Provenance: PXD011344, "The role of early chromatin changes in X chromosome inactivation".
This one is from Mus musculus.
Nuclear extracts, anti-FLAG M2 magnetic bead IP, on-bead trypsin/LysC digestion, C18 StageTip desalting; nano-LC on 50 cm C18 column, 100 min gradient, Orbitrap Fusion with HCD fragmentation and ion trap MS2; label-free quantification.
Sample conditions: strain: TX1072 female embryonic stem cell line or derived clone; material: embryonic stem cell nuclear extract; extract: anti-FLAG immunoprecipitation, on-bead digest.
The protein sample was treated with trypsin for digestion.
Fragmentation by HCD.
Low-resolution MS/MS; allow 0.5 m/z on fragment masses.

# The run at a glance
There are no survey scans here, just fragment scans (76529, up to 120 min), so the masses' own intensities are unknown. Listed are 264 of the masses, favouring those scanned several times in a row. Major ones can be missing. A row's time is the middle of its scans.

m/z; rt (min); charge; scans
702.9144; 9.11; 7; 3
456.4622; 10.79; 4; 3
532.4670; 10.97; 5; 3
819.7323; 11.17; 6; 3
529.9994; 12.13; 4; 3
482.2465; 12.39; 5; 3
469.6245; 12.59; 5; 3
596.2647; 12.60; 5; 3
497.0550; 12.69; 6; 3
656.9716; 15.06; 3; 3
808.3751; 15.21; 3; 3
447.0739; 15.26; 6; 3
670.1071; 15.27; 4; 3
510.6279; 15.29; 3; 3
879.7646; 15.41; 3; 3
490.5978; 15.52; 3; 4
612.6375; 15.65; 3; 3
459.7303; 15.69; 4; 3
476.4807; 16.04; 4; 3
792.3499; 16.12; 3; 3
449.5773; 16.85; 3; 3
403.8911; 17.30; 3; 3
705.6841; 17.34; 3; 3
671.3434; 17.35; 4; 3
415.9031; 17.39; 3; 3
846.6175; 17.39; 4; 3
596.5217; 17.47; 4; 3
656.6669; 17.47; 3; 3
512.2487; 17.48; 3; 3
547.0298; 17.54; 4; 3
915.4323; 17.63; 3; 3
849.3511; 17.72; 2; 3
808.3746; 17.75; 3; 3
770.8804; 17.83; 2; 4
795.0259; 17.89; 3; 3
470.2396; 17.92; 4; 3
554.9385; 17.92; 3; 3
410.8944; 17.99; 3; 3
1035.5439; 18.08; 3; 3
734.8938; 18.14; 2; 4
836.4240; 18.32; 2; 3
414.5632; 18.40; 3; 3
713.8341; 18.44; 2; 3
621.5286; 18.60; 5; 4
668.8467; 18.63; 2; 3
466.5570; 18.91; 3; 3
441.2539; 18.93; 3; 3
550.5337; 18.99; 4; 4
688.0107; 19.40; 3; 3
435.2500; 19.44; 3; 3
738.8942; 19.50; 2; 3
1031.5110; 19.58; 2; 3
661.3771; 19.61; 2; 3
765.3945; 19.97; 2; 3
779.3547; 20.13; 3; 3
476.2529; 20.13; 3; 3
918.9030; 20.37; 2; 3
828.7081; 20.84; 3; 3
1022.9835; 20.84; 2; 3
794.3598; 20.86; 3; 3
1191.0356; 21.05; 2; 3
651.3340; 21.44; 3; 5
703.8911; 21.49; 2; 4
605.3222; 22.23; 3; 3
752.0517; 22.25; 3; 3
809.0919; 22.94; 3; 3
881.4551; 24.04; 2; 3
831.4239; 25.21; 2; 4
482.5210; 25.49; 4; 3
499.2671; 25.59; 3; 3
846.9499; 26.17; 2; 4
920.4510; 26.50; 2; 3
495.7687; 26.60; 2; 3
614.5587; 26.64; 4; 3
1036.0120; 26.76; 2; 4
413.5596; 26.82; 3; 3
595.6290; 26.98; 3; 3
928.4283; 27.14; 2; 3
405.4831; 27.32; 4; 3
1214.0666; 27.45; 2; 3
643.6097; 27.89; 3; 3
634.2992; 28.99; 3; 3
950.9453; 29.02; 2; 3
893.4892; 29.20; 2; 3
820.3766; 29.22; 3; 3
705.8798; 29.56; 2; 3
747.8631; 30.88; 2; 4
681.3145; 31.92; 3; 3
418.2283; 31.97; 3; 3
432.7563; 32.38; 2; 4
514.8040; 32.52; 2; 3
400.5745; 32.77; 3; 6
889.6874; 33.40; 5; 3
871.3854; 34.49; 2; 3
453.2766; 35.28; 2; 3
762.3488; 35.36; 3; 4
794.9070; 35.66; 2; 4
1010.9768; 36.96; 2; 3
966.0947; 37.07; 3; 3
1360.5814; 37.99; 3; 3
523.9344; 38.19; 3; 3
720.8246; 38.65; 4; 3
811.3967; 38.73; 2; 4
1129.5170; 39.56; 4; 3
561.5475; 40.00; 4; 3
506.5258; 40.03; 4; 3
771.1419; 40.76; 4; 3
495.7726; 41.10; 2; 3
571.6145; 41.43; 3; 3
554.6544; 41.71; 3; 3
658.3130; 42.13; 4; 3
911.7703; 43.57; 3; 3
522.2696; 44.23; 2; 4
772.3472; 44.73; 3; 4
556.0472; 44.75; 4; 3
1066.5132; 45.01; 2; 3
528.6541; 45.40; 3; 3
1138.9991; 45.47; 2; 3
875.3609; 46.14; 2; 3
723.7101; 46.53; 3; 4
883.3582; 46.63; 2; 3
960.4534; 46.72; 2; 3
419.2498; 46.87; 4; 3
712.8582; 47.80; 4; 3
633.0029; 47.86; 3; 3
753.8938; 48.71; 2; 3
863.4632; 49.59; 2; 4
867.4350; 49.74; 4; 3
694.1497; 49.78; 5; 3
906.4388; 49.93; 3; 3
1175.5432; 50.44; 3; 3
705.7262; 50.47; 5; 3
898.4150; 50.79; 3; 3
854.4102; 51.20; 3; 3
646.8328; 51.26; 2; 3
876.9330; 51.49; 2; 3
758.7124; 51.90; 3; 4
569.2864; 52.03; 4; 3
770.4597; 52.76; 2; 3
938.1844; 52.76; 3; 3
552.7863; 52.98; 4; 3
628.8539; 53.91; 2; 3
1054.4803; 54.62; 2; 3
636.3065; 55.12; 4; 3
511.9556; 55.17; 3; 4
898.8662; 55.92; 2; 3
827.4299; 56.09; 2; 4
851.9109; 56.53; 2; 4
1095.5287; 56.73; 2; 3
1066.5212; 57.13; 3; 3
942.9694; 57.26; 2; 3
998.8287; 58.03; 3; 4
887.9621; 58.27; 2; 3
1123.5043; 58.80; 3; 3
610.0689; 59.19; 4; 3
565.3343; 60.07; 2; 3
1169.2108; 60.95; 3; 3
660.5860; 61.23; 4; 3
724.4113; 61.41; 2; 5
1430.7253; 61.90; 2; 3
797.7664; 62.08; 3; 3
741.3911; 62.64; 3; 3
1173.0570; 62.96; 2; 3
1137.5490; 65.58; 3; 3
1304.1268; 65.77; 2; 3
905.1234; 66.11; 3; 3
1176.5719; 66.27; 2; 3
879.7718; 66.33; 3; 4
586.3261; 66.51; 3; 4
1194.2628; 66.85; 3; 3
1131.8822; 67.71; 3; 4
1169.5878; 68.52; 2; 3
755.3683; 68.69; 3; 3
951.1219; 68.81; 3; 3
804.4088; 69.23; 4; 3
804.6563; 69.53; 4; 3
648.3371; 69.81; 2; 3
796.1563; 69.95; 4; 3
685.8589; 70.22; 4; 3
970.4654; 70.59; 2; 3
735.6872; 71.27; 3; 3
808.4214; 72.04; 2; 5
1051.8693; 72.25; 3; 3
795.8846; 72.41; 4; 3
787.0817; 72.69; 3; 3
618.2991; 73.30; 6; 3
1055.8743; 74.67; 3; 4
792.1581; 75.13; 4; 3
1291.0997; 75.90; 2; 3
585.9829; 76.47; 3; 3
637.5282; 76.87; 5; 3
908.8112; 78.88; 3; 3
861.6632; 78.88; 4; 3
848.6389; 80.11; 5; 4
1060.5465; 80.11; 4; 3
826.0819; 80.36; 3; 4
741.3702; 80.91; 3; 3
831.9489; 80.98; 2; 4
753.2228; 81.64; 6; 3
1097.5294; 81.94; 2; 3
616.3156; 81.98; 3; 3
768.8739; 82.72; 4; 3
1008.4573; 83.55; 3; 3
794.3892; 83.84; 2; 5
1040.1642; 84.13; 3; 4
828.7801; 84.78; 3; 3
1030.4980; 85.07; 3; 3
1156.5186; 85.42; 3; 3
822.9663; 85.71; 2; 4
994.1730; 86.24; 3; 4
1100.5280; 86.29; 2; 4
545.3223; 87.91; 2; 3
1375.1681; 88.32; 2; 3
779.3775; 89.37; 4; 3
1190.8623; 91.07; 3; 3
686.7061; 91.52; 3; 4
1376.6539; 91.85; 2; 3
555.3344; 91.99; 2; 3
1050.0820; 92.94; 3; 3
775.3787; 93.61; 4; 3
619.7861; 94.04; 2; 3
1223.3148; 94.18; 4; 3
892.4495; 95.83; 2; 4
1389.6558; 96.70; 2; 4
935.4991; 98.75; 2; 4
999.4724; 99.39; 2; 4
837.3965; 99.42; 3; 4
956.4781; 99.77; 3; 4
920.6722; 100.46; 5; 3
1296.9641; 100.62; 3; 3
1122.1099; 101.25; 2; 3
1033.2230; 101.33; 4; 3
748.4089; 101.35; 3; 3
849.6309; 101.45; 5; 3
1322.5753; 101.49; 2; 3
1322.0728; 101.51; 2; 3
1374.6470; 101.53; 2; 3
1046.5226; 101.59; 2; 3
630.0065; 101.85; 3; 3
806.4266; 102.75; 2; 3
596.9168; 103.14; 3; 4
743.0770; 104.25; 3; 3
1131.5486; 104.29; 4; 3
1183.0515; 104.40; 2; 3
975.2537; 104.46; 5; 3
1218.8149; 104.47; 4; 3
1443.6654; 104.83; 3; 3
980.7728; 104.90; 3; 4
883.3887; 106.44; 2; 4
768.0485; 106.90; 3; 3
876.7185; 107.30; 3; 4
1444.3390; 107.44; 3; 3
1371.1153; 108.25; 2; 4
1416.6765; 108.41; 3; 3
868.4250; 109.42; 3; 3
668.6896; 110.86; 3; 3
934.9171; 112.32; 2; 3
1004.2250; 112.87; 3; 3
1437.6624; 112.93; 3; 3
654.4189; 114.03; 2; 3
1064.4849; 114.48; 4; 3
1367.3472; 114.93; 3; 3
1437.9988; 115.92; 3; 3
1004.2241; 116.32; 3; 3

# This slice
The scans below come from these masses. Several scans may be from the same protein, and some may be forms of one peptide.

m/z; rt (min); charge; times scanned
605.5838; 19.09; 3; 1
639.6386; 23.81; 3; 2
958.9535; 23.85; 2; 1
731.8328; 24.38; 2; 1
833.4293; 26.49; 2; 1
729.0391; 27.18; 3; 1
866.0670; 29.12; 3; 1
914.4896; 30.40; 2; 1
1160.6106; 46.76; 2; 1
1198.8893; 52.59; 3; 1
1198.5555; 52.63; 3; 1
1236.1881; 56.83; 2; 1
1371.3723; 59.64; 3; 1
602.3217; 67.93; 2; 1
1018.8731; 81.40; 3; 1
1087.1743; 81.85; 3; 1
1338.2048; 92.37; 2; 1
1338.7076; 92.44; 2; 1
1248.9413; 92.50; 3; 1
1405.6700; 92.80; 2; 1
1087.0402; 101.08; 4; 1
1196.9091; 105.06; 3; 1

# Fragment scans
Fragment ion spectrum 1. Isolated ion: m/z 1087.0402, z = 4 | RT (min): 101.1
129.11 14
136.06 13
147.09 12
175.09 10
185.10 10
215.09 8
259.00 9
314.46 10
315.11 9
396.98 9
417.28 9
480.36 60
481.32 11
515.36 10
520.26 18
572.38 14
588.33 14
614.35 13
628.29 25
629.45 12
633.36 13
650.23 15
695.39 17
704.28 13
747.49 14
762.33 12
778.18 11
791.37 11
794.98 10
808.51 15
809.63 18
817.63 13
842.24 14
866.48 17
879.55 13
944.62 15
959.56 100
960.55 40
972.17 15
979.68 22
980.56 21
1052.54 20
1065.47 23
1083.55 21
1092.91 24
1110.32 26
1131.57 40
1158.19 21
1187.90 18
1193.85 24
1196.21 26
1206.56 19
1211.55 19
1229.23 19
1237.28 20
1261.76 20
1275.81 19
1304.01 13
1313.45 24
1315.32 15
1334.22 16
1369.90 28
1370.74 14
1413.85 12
Peptide candidates:
1. YMKESQVLLTLTNPVENLTHVTLLECDEGDPDNINSTAK (fairly confident, 90%)
Protein: Dynactin subunit 4 (Dctn4, Q8CBY8)
What each peak is:
147.09	y1
480.36	y9²⁺
520.26	y5
633.36	y6
747.49	y7
866.48	b7
959.56	y9
960.55	y9 M+1
979.68	b8
1131.57	y11
1206.56	b21²⁺
1313.45	b23²⁺
1369.90	b24²⁺

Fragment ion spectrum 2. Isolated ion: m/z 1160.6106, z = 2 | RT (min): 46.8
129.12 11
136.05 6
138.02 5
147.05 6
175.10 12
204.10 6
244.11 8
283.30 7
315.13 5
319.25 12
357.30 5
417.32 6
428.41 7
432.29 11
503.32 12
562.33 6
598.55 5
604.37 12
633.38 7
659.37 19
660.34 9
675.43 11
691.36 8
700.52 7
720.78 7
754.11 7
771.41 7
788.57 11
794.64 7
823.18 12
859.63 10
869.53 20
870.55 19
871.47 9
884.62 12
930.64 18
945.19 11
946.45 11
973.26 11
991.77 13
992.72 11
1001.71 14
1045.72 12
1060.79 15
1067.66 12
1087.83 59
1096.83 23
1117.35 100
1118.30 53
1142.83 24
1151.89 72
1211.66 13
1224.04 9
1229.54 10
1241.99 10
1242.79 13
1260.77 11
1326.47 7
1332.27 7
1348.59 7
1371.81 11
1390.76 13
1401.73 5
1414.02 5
Peptide candidates:
1. LREYEAALNSKDAALATALGDK (confident, 99%)
Protein: Lamin-B1 (Lmnb1, P14733)
What each peak is:
129.12	y1-H2O
136.05	Imm-Y
147.05	y1
244.11	y2-H2O
319.25	y3
432.29	y4
503.32	y5
562.33	b4
604.37	y6
675.43	y7
691.36	b5
788.57	y8
859.63	y9
930.64	y10
945.19	b18²⁺
946.45	b8
1001.71	b19²⁺
1045.72	y11
1060.79	b9
1087.83	b21²⁺
1151.89	precursor-H2O²⁺
1242.79	y13-H2O
1260.77	y13
1390.76	b12

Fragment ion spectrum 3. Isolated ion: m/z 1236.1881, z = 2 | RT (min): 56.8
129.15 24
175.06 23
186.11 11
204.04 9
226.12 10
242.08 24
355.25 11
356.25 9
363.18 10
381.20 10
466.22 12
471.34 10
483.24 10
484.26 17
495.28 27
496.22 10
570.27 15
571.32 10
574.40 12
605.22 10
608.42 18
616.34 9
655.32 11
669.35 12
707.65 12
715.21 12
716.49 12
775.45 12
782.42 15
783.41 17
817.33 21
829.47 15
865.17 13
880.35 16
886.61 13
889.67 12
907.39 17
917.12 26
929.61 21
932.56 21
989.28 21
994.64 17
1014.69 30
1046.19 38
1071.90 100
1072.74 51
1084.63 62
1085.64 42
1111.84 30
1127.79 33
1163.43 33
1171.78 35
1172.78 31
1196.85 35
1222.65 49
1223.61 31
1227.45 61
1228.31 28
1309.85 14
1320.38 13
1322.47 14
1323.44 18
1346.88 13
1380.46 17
Peptide candidates:
1. LQIELGKFKAEHDQLLLNYAK (confident, 99%)
Protein: Lamin-B1 (Lmnb1, P14733)
What each peak is:
129.15	y1-H2O
242.08	b2
355.25	b3
363.18	y3-H2O
381.20	y3
466.22	b4-H2O
484.26	b4
495.28	y4
496.22	y4 M+1
608.42	y5
782.42	b7
929.61	b8
932.56	b16²⁺
989.28	b17²⁺
994.64	y17²⁺
1046.19	b18²⁺
1127.79	b19²⁺
1163.43	b20²⁺
1227.45	precursor-H2O²⁺

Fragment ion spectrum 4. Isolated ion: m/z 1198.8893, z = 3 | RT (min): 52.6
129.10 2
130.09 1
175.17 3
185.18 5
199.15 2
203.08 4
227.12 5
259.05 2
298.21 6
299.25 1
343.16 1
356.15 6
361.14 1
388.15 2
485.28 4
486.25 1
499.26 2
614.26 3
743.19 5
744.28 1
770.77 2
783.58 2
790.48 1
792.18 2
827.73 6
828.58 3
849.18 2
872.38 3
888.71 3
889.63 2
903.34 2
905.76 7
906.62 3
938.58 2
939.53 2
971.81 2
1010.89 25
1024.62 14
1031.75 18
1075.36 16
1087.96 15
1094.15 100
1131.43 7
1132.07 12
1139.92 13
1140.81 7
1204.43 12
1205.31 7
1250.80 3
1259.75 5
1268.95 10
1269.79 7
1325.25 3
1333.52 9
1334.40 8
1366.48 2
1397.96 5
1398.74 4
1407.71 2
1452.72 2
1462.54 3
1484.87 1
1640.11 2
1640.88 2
Peptide candidates:
1. TTIPEEEEEEEEEPIGVAVEEERFHQQ(+0.98)GAPR (tentative, 45%)
2. TTIPEEEEEEEEEPIGVAVEEERFHQ(+0.98)QGAPR (tentative, 45%)
Protein: Lamin-B1 (Lmnb1, P14733)
What each peak is, assuming the first:
185.18	b2-H2O
203.08	b2
298.21	b3-H2O
343.16	y3
1010.89	y18²⁺
1075.36	y19²⁺
1087.96	y28-H2O³⁺
1094.15	y28³⁺
1139.92	y20²⁺
1204.43	y21²⁺
1268.95	y22²⁺
1333.52	y23²⁺
1462.54	y25²⁺
1640.11	y28²⁺

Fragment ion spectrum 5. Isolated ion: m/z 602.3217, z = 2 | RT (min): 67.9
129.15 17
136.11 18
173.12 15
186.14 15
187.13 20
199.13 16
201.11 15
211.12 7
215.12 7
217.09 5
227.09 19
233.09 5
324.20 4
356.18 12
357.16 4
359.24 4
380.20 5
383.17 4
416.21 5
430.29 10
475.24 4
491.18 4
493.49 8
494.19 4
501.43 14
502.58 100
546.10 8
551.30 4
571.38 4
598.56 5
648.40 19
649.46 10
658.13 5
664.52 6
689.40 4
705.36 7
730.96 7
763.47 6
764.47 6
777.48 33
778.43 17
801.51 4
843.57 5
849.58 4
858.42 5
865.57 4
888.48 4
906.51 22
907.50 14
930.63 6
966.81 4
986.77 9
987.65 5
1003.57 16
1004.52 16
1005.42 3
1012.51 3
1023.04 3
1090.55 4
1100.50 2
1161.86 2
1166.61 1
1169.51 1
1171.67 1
Peptide candidates:
1. LSPEEFAAALR (confident, 99%)
Protein: DNA repair protein REV1 (Rev1, Q920Q2)
What each peak is:
173.12	a2
201.11	b2
359.24	y3
430.29	y4
493.49	y9-H2O²⁺
501.43	y5
502.58	y9²⁺
648.40	y6
649.46	y6 M+1
777.48	y7
778.43	y7 M+1
906.51	y8
907.50	y8 M+1
1003.57	y9
1090.55	y10

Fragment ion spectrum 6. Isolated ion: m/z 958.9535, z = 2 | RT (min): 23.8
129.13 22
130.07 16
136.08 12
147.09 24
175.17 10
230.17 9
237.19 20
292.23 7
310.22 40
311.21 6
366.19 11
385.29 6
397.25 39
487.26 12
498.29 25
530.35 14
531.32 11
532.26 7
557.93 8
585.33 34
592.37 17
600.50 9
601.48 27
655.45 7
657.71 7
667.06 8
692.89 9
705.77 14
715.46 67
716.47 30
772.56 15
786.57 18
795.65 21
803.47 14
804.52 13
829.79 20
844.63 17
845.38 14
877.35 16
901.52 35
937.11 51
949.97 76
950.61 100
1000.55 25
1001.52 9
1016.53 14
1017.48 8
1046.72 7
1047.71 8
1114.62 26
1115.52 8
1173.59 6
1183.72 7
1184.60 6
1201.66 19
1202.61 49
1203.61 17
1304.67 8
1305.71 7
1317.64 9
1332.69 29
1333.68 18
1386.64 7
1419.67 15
Peptide candidates:
1. TQTRLDGEVNSMSTSYK (confident, 99%)
Protein: Ankyrin repeat and KH domain containing 1 (Ankhd1, E9PUR0)
What each peak is:
129.13	y1-H2O
136.08	Imm-Y
147.09	y1
230.17	b2
292.23	y2-H2O
310.22	y2
397.25	y3
487.26	b4
498.29	y4
557.93	b10²⁺
585.33	y5
600.50	b5
601.48	b11²⁺
667.06	b12²⁺
715.46	b6
772.56	b7
803.47	y7
844.63	y15²⁺
901.52	b8
949.97	precursor-H2O²⁺
1000.55	b9
1001.52	b9 M+1
1016.53	y9
1017.48	y9 M+1
1114.62	b10
1115.52	b10 M+1
1173.59	a11
1183.72	b11-H2O
1201.66	b11
1202.61	y11
1203.61	y11 M+1
1304.67	a12
1317.64	y12
1332.69	b12
1333.68	b12 M+1
1419.67	b13

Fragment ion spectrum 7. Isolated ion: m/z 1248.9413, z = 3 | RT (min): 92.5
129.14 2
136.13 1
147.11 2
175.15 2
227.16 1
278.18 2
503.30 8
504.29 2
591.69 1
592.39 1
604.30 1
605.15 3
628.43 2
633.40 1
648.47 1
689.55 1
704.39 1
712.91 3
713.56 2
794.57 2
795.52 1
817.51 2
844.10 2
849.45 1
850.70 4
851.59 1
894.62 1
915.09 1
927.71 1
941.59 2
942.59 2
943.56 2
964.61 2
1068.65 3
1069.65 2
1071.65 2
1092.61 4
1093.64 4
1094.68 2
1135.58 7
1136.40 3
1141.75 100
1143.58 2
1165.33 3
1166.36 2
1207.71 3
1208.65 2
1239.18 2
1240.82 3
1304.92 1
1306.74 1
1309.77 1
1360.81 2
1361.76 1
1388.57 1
Peptide candidates:
1. SRGSDPPAADVEIEYVTEEPEIYEPNFIFFKR (fairly confident, 90%)
Protein: Splicing factor 3B subunit 2 (Sf3b2, Q3UJB0)
What each peak is:
503.30	b5
504.29	b5 M+1
712.91	b14²⁺
794.57	b15²⁺
850.70	y13²⁺
1068.65	y8
1069.65	y8 M+1

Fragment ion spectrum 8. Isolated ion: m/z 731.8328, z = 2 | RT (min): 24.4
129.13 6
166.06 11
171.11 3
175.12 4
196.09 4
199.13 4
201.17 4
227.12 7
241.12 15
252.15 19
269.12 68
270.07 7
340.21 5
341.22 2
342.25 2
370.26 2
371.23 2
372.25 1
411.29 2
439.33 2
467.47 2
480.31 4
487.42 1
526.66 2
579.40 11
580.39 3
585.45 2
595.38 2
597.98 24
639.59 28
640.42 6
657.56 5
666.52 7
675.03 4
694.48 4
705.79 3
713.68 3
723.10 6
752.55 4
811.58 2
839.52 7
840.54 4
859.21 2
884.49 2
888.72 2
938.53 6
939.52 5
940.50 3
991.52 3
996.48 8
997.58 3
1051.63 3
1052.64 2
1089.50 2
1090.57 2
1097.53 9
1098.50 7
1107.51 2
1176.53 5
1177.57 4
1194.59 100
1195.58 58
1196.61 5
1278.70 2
Peptide candidates:
1. MHPTGNMDVGFTR (confident, 99%)
Protein: DENN domain containing 2C (Dennd2c, E9Q4E4)
What each peak is:
175.12	y1
241.12	a2
252.15	b2-NH3
269.12	b2
439.33	a4
480.31	y4
579.40	y5
580.39	y5 M+1
597.98	y11²⁺
666.52	y12²⁺
694.48	y6
996.48	y9
997.58	y9 M+1
1097.53	y10
1098.50	y10 M+1
1176.53	y11-H2O
1194.59	y11
1195.58	y11 M+1

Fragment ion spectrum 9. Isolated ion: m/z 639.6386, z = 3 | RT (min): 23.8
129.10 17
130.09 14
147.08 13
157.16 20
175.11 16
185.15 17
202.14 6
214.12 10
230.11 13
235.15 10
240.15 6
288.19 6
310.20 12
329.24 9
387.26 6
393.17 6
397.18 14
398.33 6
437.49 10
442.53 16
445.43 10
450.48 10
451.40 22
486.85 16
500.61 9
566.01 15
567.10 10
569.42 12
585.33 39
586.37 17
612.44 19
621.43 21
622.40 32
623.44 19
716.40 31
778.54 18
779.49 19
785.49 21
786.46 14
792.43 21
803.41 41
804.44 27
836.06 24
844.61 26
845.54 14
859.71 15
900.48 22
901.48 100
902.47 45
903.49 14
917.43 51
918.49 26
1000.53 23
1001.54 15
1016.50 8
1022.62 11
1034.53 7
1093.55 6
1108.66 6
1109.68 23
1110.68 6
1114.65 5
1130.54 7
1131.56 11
Same neutral mass as scan 6, in a different charge state and at about the same time. Recurring here: scan 6's b10, y1, y2, y3, y5, y7, y9 and y15²⁺.
Peptide candidates:
1. TQTRLDGEVNSMSTSYK (confident, 99%)
Protein: Ankyrin repeat and KH domain containing 1 (Ankhd1, E9PUR0)
What each peak is:
129.10	y1-H2O
147.08	y1
202.14	a2
230.11	b2
310.20	y2
397.18	y3
451.40	b8²⁺
585.33	y5
586.37	y5 M+1
716.40	y6
803.41	y7
844.61	y15²⁺
901.48	b8
902.47	b8 M+1
917.43	y8
918.49	y8 M+1
1000.53	b9
1001.54	b9 M+1
1016.50	y9
1114.65	b10

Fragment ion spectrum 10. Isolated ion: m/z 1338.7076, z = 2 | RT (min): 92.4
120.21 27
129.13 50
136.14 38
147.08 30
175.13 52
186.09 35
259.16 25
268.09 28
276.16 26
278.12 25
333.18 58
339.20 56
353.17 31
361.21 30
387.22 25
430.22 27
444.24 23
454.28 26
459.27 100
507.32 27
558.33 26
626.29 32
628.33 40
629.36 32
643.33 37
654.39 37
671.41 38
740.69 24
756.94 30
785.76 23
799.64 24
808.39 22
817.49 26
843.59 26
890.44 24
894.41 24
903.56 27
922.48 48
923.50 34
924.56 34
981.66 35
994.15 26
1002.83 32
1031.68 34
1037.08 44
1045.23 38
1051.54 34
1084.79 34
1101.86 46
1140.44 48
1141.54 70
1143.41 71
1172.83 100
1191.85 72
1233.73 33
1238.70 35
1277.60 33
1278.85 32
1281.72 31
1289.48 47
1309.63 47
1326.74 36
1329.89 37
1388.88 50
Peptide candidates:
1. NAFPLGAPALVTSQATTLSTFQPTNK selected as M+1 (leaning, 65%)
2. NAFPLGAPALVTSQATTLSTFQ(+0.98)PTNK (doubtful, 20%)
Protein: Ankyrin repeat and KH domain containing 1 (Ankhd1, E9PUR0)
What each peak is, assuming the first:
120.21	Imm-F
129.13	y1-H2O
147.08	y1
186.09	b2
333.18	b3
430.22	b4
459.27	y4
643.33	a7
654.39	b7-NH3
671.41	b7
817.49	y7-H2O
922.48	y8
923.50	y8 M+1
994.15	y19-H2O²⁺
1051.54	b11

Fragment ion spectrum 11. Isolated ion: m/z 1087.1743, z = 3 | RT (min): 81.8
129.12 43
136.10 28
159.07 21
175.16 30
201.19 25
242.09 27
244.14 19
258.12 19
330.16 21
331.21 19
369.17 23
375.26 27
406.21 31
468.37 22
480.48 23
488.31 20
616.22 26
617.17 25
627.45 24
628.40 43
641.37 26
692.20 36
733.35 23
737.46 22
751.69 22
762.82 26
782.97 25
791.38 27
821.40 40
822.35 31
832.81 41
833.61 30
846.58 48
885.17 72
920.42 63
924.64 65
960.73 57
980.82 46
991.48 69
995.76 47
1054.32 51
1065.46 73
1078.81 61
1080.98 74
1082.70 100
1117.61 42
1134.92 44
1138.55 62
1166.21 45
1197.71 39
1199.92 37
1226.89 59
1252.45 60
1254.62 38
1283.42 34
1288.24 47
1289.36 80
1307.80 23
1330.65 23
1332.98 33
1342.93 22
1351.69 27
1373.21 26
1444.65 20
Peptide candidates:
1. SLADVPRECGSSQSFLTEVNFAVENGDSGSR selected as M+1 (fairly confident, 90%)
Protein: Protein salvador homolog 1 (Sav1, Q8VEB2)
What each peak is:
175.16	y1
201.19	b2
244.14	y2-H2O or a3
369.17	b4-H2O
406.21	y4
468.37	b5-H2O
692.20	y7
782.97	b15²⁺
791.38	y15²⁺
821.40	y8
920.42	y9
991.48	y10
1080.98	precursor-H2O³⁺
1134.92	b21²⁺
1138.55	y11
1252.45	y12
1330.65	b13
1351.69	y13

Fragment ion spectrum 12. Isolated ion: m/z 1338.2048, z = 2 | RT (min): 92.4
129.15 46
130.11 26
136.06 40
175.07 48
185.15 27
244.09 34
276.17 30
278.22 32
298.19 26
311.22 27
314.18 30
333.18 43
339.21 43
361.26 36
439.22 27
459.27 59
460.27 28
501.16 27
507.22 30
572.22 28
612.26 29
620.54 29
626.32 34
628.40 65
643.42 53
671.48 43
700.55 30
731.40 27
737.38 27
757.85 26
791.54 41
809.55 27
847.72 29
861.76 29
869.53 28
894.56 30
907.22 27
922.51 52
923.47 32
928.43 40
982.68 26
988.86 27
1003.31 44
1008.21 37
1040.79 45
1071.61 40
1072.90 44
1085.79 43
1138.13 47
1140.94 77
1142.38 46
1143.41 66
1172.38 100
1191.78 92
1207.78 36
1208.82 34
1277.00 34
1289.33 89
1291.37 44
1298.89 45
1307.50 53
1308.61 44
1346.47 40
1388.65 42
Peptide candidates:
1. NAFPLGAPALVTSQATTLSTFQPTNK (tentative, 60%)
Protein: Ankyrin repeat and KH domain containing 1 (Ankhd1, E9PUR0), if the peptide is right
What each peak is:
129.15	y1-H2O
333.18	b3
459.27	y4
572.22	a6
643.42	a7
671.48	b7
922.51	y8
923.47	y8 M+1
1003.31	y19²⁺
1172.38	y23²⁺

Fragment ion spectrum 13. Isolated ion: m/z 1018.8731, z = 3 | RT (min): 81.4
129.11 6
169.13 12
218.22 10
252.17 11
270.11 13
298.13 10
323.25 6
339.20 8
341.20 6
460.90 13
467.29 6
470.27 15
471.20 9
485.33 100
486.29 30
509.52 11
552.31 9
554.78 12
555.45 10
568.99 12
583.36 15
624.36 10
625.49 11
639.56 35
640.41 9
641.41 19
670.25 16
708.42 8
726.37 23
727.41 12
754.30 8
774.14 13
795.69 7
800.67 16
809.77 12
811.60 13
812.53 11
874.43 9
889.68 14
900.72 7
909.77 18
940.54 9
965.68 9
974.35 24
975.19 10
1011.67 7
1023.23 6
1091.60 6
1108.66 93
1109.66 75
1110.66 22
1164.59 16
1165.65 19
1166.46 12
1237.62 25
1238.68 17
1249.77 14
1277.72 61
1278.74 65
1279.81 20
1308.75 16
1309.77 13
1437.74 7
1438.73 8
Peptide candidates:
1. WQRPASPPPFLPATAEAEPAEGLGVPGLAK (confident, 99%)
Protein: Taperin (Tprn, A2AI08)
What each peak is:
129.11	y1-H2O
218.22	y2
298.13	b2-NH3
460.90	b8²⁺
467.29	y5-H2O
485.33	y5
486.29	y5 M+1
509.52	b9²⁺
554.78	y12²⁺
624.36	y7-NH3
639.56	b11²⁺
641.41	y7
708.42	b6-H2O
726.37	b6
727.41	b6 M+1
774.14	b14²⁺
800.67	b15-H2O²⁺
809.77	b15²⁺
811.60	y9
874.43	b16²⁺
889.68	y19²⁺
900.72	b17-H2O²⁺
909.77	b17²⁺
940.54	y10
974.35	b18²⁺
1011.67	y11
1091.60	y12-NH3
1108.66	y12
1109.66	y12 M+1
1164.59	b10
1237.62	y13
1238.68	y13 M+1
1277.72	b11
1308.75	y14
1309.77	y14 M+1
1437.74	y15
1438.73	y15 M+1

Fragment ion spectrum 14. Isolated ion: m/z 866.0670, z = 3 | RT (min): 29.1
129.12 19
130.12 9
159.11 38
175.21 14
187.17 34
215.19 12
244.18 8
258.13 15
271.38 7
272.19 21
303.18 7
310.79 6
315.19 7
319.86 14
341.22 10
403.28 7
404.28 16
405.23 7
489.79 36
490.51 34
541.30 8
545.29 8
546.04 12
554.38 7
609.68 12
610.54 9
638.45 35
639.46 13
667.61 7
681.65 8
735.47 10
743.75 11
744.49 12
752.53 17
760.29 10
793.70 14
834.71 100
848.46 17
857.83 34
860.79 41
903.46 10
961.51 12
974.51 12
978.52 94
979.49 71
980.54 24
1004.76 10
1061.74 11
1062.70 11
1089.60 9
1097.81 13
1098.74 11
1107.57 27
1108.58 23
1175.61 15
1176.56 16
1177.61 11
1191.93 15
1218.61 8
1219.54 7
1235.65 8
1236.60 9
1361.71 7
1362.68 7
Peptide candidates:
1. DVGMADKSVASGGWQEPENPHTQR (confident, 99%)
Protein: Dynactin subunit 4 (Dctn4, Q8CBY8)
What each peak is:
159.11	Imm-W
175.21	y1
187.17	a2
215.19	b2
244.18	a3
271.38	y4²⁺
272.19	b3
303.18	y2
319.86	y5²⁺
403.28	b4
404.28	y3
489.79	y8²⁺
541.30	y4
554.38	y9²⁺
638.45	y5
639.46	y5 M+1
681.65	b14²⁺
735.47	y6-NH3
752.53	y6
903.46	b9
961.51	y8-NH3
974.51	b10
978.52	y8
979.49	y8 M+1
1004.76	y18²⁺
1089.60	y9-H2O
1097.81	y20²⁺
1107.57	y9
1108.58	y9 M+1
1175.61	b13
1191.93	y22²⁺
1218.61	y10-NH3
1219.54	y10-NH3 M+1
1235.65	y10
1361.71	b14
1362.68	b14 M+1

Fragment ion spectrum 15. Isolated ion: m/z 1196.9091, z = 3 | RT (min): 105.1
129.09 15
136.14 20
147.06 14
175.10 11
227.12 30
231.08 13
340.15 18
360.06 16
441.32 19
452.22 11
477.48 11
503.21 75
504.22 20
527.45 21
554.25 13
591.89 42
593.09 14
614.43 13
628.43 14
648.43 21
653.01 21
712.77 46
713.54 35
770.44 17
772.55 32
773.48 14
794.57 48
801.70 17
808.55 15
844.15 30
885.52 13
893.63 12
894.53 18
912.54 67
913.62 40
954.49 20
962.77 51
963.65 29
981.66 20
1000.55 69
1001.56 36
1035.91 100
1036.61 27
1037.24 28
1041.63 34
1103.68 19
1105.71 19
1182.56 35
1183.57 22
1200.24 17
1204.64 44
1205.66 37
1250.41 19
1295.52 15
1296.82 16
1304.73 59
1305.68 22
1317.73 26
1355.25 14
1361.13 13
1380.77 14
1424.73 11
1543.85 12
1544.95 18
Compared with scan 7, this peptide measures about 156.10 Da lighter. Shared peaks include scan 7's b5, b14²⁺ and b15²⁺. Moved by the same mass, divided by the ion's charge: scan 7's y8 to 912.54 (y7 here), y13²⁺ to 772.55 (y12²⁺ here).
Peptide candidates:
1. SRGSDPPAADVEIEYVTEEPEIYEPNFIFFK (confident, 99%)
Protein: Splicing factor 3B subunit 2 (Sf3b2, Q3UJB0)
What each peak is:
129.09	y1-H2O
136.14	Imm-Y
147.06	y1
227.12	b2-NH3
441.32	y3
503.21	b5
504.22	b5 M+1
527.45	b11²⁺
554.25	y4
591.89	b12²⁺
648.43	b13²⁺
712.77	b14²⁺
772.55	y12²⁺
794.57	b15²⁺
844.15	b16²⁺
885.52	b17-H2O²⁺
894.53	b17²⁺ or y7-H2O
912.54	y7
913.62	y7 M+1
954.49	b10
1041.63	y8
1182.56	b12
1183.57	b12 M+1
1204.64	y9
1205.66	y9 M+1
1295.52	b13
1317.73	y10
1424.73	b14
1543.85	y12

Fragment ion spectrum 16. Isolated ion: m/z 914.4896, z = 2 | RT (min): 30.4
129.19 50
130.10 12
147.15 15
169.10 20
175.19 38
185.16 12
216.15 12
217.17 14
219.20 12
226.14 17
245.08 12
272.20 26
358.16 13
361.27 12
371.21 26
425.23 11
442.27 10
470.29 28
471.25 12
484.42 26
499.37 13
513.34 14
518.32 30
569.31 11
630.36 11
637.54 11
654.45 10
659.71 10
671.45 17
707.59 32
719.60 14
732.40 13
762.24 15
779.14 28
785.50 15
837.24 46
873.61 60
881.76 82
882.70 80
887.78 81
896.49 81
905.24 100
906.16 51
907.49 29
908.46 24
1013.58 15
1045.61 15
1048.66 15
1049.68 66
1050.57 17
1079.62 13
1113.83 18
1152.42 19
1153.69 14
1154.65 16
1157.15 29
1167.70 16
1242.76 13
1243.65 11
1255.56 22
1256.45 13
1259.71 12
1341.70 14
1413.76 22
Peptide candidates:
1. AAEVVVYEAPQPGRVSR (confident, 99%)
Protein: Taperin (Tprn, A2AI08)
What each peak is:
175.19	y1
245.08	y2-NH3
272.20	b3
361.27	y3
371.21	b4
442.27	a5
470.29	b5
471.25	b5 M+1
484.42	y9²⁺
499.37	y4-H2O
569.31	b6
630.36	y11²⁺
654.45	y6-NH3
671.45	y6
732.40	b7
779.14	y14²⁺
896.49	y8
905.24	precursor-H2O²⁺
1079.62	y10-NH3
1259.71	y11
1341.70	y12-NH3

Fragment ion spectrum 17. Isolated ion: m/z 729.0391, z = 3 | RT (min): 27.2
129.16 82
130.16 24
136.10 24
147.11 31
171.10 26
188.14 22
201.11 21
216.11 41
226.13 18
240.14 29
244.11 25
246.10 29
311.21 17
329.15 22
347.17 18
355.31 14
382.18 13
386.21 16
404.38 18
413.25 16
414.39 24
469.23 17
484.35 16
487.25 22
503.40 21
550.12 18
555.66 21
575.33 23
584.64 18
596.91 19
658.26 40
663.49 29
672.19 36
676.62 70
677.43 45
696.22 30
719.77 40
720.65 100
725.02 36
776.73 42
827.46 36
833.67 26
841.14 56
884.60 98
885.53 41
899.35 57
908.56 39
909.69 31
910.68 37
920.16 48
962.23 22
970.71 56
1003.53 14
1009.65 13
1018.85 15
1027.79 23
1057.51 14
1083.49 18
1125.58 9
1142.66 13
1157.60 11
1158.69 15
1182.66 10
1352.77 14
Peptide candidates:
1. MNTASGALSPLPRPNGTANSTK (confident, 99%)
Protein: AMMECR1-like protein (Ammecr1l, Q8JZZ6)
What each peak is:
129.16	y1-H2O
147.11	y1
246.10	b2
311.21	y6²⁺
329.15	b3-H2O
347.17	b3
487.25	b5-H2O
676.62	y13²⁺
720.65	y14²⁺
776.73	y15²⁺
833.67	b17²⁺
841.14	y17²⁺
884.60	y18²⁺
920.16	y19²⁺
970.71	y20²⁺
1027.79	y21²⁺
1125.58	y11-NH3
1142.66	y11
1352.77	y13

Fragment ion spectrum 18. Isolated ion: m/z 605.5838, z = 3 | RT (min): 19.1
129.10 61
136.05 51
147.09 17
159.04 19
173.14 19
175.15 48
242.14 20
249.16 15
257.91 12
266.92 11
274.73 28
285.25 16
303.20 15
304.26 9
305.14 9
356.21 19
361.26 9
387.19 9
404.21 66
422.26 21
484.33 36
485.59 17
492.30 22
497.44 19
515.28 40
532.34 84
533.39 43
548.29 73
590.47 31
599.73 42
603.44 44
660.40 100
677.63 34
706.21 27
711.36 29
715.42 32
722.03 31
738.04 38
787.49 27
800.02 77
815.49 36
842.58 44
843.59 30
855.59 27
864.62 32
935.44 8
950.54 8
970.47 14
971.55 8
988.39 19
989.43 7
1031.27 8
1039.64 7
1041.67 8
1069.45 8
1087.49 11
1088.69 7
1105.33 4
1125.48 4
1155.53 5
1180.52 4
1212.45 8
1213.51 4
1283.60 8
Peptide candidates:
1. D(-18.01)CGM(+15.99)GFREGTCGAQTQR (leaning, 75%)
2. DCGM(+15.99)GFRE(-18.01)GTCGAQTQR (doubtful, 5%)
Protein: Midkine (Mdk, P12025), if the peptide is right
What each peak is, assuming the first:
173.14	a2
175.15	y1
266.92	y4²⁺
285.25	y2-H2O
303.20	y2
305.14	b6²⁺
387.19	b4-H2O or y3-NH3
404.21	y3
515.28	y4-NH3
532.34	y4
599.73	precursor-H2O³⁺
603.44	y5
660.40	y6
677.63	y12²⁺
706.21	y13²⁺ or b14²⁺
1155.53	b11
1212.45	b12
1213.51	b12 M+1
1283.60	b13

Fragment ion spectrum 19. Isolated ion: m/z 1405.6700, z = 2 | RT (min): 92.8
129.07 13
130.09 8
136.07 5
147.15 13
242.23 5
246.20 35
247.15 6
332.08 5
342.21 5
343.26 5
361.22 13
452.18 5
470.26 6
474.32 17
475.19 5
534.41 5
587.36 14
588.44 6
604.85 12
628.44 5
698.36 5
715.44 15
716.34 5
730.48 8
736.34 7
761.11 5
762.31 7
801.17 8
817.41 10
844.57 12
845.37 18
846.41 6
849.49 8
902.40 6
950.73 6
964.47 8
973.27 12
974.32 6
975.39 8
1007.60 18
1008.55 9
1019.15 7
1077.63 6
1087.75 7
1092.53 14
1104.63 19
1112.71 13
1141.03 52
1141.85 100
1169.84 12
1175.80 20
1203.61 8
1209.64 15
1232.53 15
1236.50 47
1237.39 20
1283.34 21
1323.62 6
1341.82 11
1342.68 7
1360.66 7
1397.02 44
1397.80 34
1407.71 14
Peptide candidates:
1. EMAEIRDQMQQQLSDYEQLLDVK (confident, 99%)
Protein: Lamin-B1 (Lmnb1, P14733)
What each peak is:
129.07	y1-H2O
136.07	Imm-Y
147.15	y1
246.20	y2
332.08	b3
361.22	y3
474.32	y4
475.19	y4 M+1
587.36	y5
588.44	y5 M+1
698.36	y6-NH3
715.44	y6
716.34	y6 M+1
730.48	b6
817.41	a7
844.57	y7
845.37	b7
846.41	b7 M+1
902.40	b15²⁺
1007.60	y8
1008.55	y8 M+1
1104.63	y9-H2O or b9
1112.71	b18²⁺
1175.80	y19²⁺
1209.64	y10
1232.53	b10
1283.34	b21²⁺
1360.66	b11
1397.02	precursor-H2O²⁺

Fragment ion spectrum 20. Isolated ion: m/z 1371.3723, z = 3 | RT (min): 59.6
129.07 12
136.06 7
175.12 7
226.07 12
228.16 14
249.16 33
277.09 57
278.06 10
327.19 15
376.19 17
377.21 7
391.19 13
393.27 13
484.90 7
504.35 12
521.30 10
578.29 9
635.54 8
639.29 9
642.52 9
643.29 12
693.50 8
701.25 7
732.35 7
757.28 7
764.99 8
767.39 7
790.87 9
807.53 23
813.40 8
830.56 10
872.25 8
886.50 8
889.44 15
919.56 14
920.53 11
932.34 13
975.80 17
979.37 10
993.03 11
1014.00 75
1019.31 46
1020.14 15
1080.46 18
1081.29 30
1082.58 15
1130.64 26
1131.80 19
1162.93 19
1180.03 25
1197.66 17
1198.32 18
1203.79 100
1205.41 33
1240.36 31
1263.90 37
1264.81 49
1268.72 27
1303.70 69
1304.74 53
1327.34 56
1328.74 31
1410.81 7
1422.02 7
Peptide candidates:
1. IYVQPQTPQSQMALPSSEKQPASQVEQPIITQGSSVTK selected as M+1 (fairly confident, 85%)
Protein: BRCA2-interacting transcriptional repressor EMSY (Emsy, Q8BMB0)
What each peak is:
129.07	y1-H2O
136.06	Imm-Y
249.16	a2
277.09	b2
376.19	b3
504.35	b4
521.30	y5
578.29	y6
807.53	y8
813.40	b7-NH3
830.56	b7
1130.64	y11
1131.80	y11 M+1
1205.41	b22²⁺
1263.90	y24²⁺

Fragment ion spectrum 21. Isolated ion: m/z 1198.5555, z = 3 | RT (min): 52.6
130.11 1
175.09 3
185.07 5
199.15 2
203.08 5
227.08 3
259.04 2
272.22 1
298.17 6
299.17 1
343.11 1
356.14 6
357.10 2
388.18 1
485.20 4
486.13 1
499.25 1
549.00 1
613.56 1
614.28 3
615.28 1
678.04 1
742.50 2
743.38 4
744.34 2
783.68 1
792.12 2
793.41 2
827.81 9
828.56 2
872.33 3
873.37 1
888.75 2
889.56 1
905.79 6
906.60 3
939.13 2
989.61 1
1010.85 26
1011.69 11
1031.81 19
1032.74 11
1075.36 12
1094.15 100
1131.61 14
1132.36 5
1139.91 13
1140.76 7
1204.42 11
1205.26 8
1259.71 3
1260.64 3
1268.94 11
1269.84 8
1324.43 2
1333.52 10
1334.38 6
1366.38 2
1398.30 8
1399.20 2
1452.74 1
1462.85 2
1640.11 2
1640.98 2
Peptide candidates:
1. TTIPEEEEEEEEEPIGVAVEEERFHQQGAPR (confident, 99%)
Protein: Lamin-B1 (Lmnb1, P14733)
What each peak is:
185.07	b2-H2O
203.08	b2
298.17	b3-H2O
792.12	y13²⁺
905.79	y16²⁺
1010.85	y18²⁺
1075.36	y19²⁺
1139.91	y20²⁺
1204.42	y21²⁺
1259.71	y22-H2O²⁺
1268.94	y22²⁺
1333.52	y23²⁺

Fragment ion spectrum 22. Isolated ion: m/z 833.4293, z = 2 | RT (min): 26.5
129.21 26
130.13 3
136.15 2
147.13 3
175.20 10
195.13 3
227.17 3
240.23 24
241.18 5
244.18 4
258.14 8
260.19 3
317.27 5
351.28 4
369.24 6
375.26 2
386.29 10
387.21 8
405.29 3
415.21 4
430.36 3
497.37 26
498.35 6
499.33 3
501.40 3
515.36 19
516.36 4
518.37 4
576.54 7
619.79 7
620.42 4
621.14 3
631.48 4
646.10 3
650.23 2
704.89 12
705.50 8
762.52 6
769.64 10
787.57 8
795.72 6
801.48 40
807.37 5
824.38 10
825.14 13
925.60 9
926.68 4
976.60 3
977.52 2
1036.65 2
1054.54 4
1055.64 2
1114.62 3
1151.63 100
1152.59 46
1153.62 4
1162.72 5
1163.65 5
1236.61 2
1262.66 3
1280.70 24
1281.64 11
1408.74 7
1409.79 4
Peptide candidates:
1. KEKEPEYMLLTER (confident, 99%)
Protein: Double-stranded RNA-binding protein Staufen homolog 1 (Stau1, Q9Z108)
What each peak is:
136.15	Imm-Y
175.20	y1
240.23	b2-H2O
258.14	b2
369.24	b3-NH3
386.29	b3
405.29	y3
497.37	b4-H2O
501.40	y4-NH3
515.36	b4
516.36	b4 M+1
518.37	y4
576.54	y9²⁺
631.48	y5
704.89	y11²⁺
762.52	y6
769.64	y12²⁺
824.38	precursor-H2O²⁺
925.60	y7
926.68	y7 M+1
1036.65	y8-H2O
1054.54	y8
1055.64	y8 M+1
1151.63	y9
1152.59	y9 M+1
1262.66	y10-H2O
1280.70	y10
1281.64	y10 M+1
1408.74	y11
1409.79	y11 M+1

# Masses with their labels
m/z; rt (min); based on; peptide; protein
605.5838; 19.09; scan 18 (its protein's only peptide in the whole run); D(-18.01)CGM(+15.99)GFREGTCGAQTQR (uncertain); Mdk, if the peptide is right (rests on one peptide)
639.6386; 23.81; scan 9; TQTRLDGEVNSMSTSYK; Ankhd1
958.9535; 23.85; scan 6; TQTRLDGEVNSMSTSYK; Ankhd1
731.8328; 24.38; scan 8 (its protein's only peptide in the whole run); MHPTGNMDVGFTR; Dennd2c (rests on one peptide)
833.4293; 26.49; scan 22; KEKEPEYMLLTER; Stau1
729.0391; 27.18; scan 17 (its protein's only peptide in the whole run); MNTASGALSPLPRPNGTANSTK; Ammecr1l (rests on one peptide)
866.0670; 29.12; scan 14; DVGMADKSVASGGWQEPENPHTQR; Dctn4
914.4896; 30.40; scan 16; AAEVVVYEAPQPGRVSR; Tprn
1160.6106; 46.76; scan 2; LREYEAALNSKDAALATALGDK; Lmnb1
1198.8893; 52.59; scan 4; TTIPEEEEEEEEEPIGVAVEEERFHQQ(+0.98)GAPR (site uncertain); Lmnb1
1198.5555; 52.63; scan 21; TTIPEEEEEEEEEPIGVAVEEERFHQQGAPR; Lmnb1
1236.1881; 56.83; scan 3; LQIELGKFKAEHDQLLLNYAK; Lmnb1
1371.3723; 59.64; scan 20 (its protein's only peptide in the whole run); IYVQPQTPQSQMALPSSEKQPASQVEQPIITQGSSVTK selected as M+1; Emsy (rests on one peptide)
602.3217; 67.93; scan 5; LSPEEFAAALR; Rev1
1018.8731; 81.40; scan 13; WQRPASPPPFLPATAEAEPAEGLGVPGLAK; Tprn
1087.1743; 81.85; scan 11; SLADVPRECGSSQSFLTEVNFAVENGDSGSR selected as M+1; Sav1
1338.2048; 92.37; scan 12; NAFPLGAPALVTSQATTLSTFQPTNK (uncertain); Ankhd1, if the peptide is right
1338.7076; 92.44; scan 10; NAFPLGAPALVTSQATTLSTFQPTNK selected as M+1 (uncertain); Ankhd1
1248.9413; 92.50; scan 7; SRGSDPPAADVEIEYVTEEPEIYEPNFIFFKR; Sf3b2
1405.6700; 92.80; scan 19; EMAEIRDQMQQQLSDYEQLLDVK; Lmnb1
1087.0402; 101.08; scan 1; YMKESQVLLTLTNPVENLTHVTLLECDEGDPDNINSTAK; Dctn4
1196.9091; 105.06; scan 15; SRGSDPPAADVEIEYVTEEPEIYEPNFIFFK; Sf3b2

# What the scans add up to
- Scans 1 and 14: 2 peptides of Dynactin subunit 4 (Dctn4, Q8CBY8). These scans cover residues 120-143 and 326-364 of its 467 residues.
- Scans 2, 3, 4, 19 and 21: 4 peptides of Lamin-B1 (Lmnb1, P14733). These scans cover residues 104-124, 136-157, 346-368 and 549-579 of its 588 residues.
- Scans 6, 9 and 10: 2 peptides of Ankyrin repeat and KH domain containing 1 (Ankhd1, E9PUR0). These scans cover residues 1647-1663 and 1804-1829 of its 2548 residues. Scan 12 may belong here too.
- Scans 7 and 15: 2 peptides of Splicing factor 3B subunit 2 (Sf3b2, Q3UJB0). These scans cover residues 340-371 of its 878 residues.
- Scans 13 and 16: 2 peptides of Taperin (Tprn, A2AI08). These scans cover residues 120-136 and 452-481 of its 749 residues.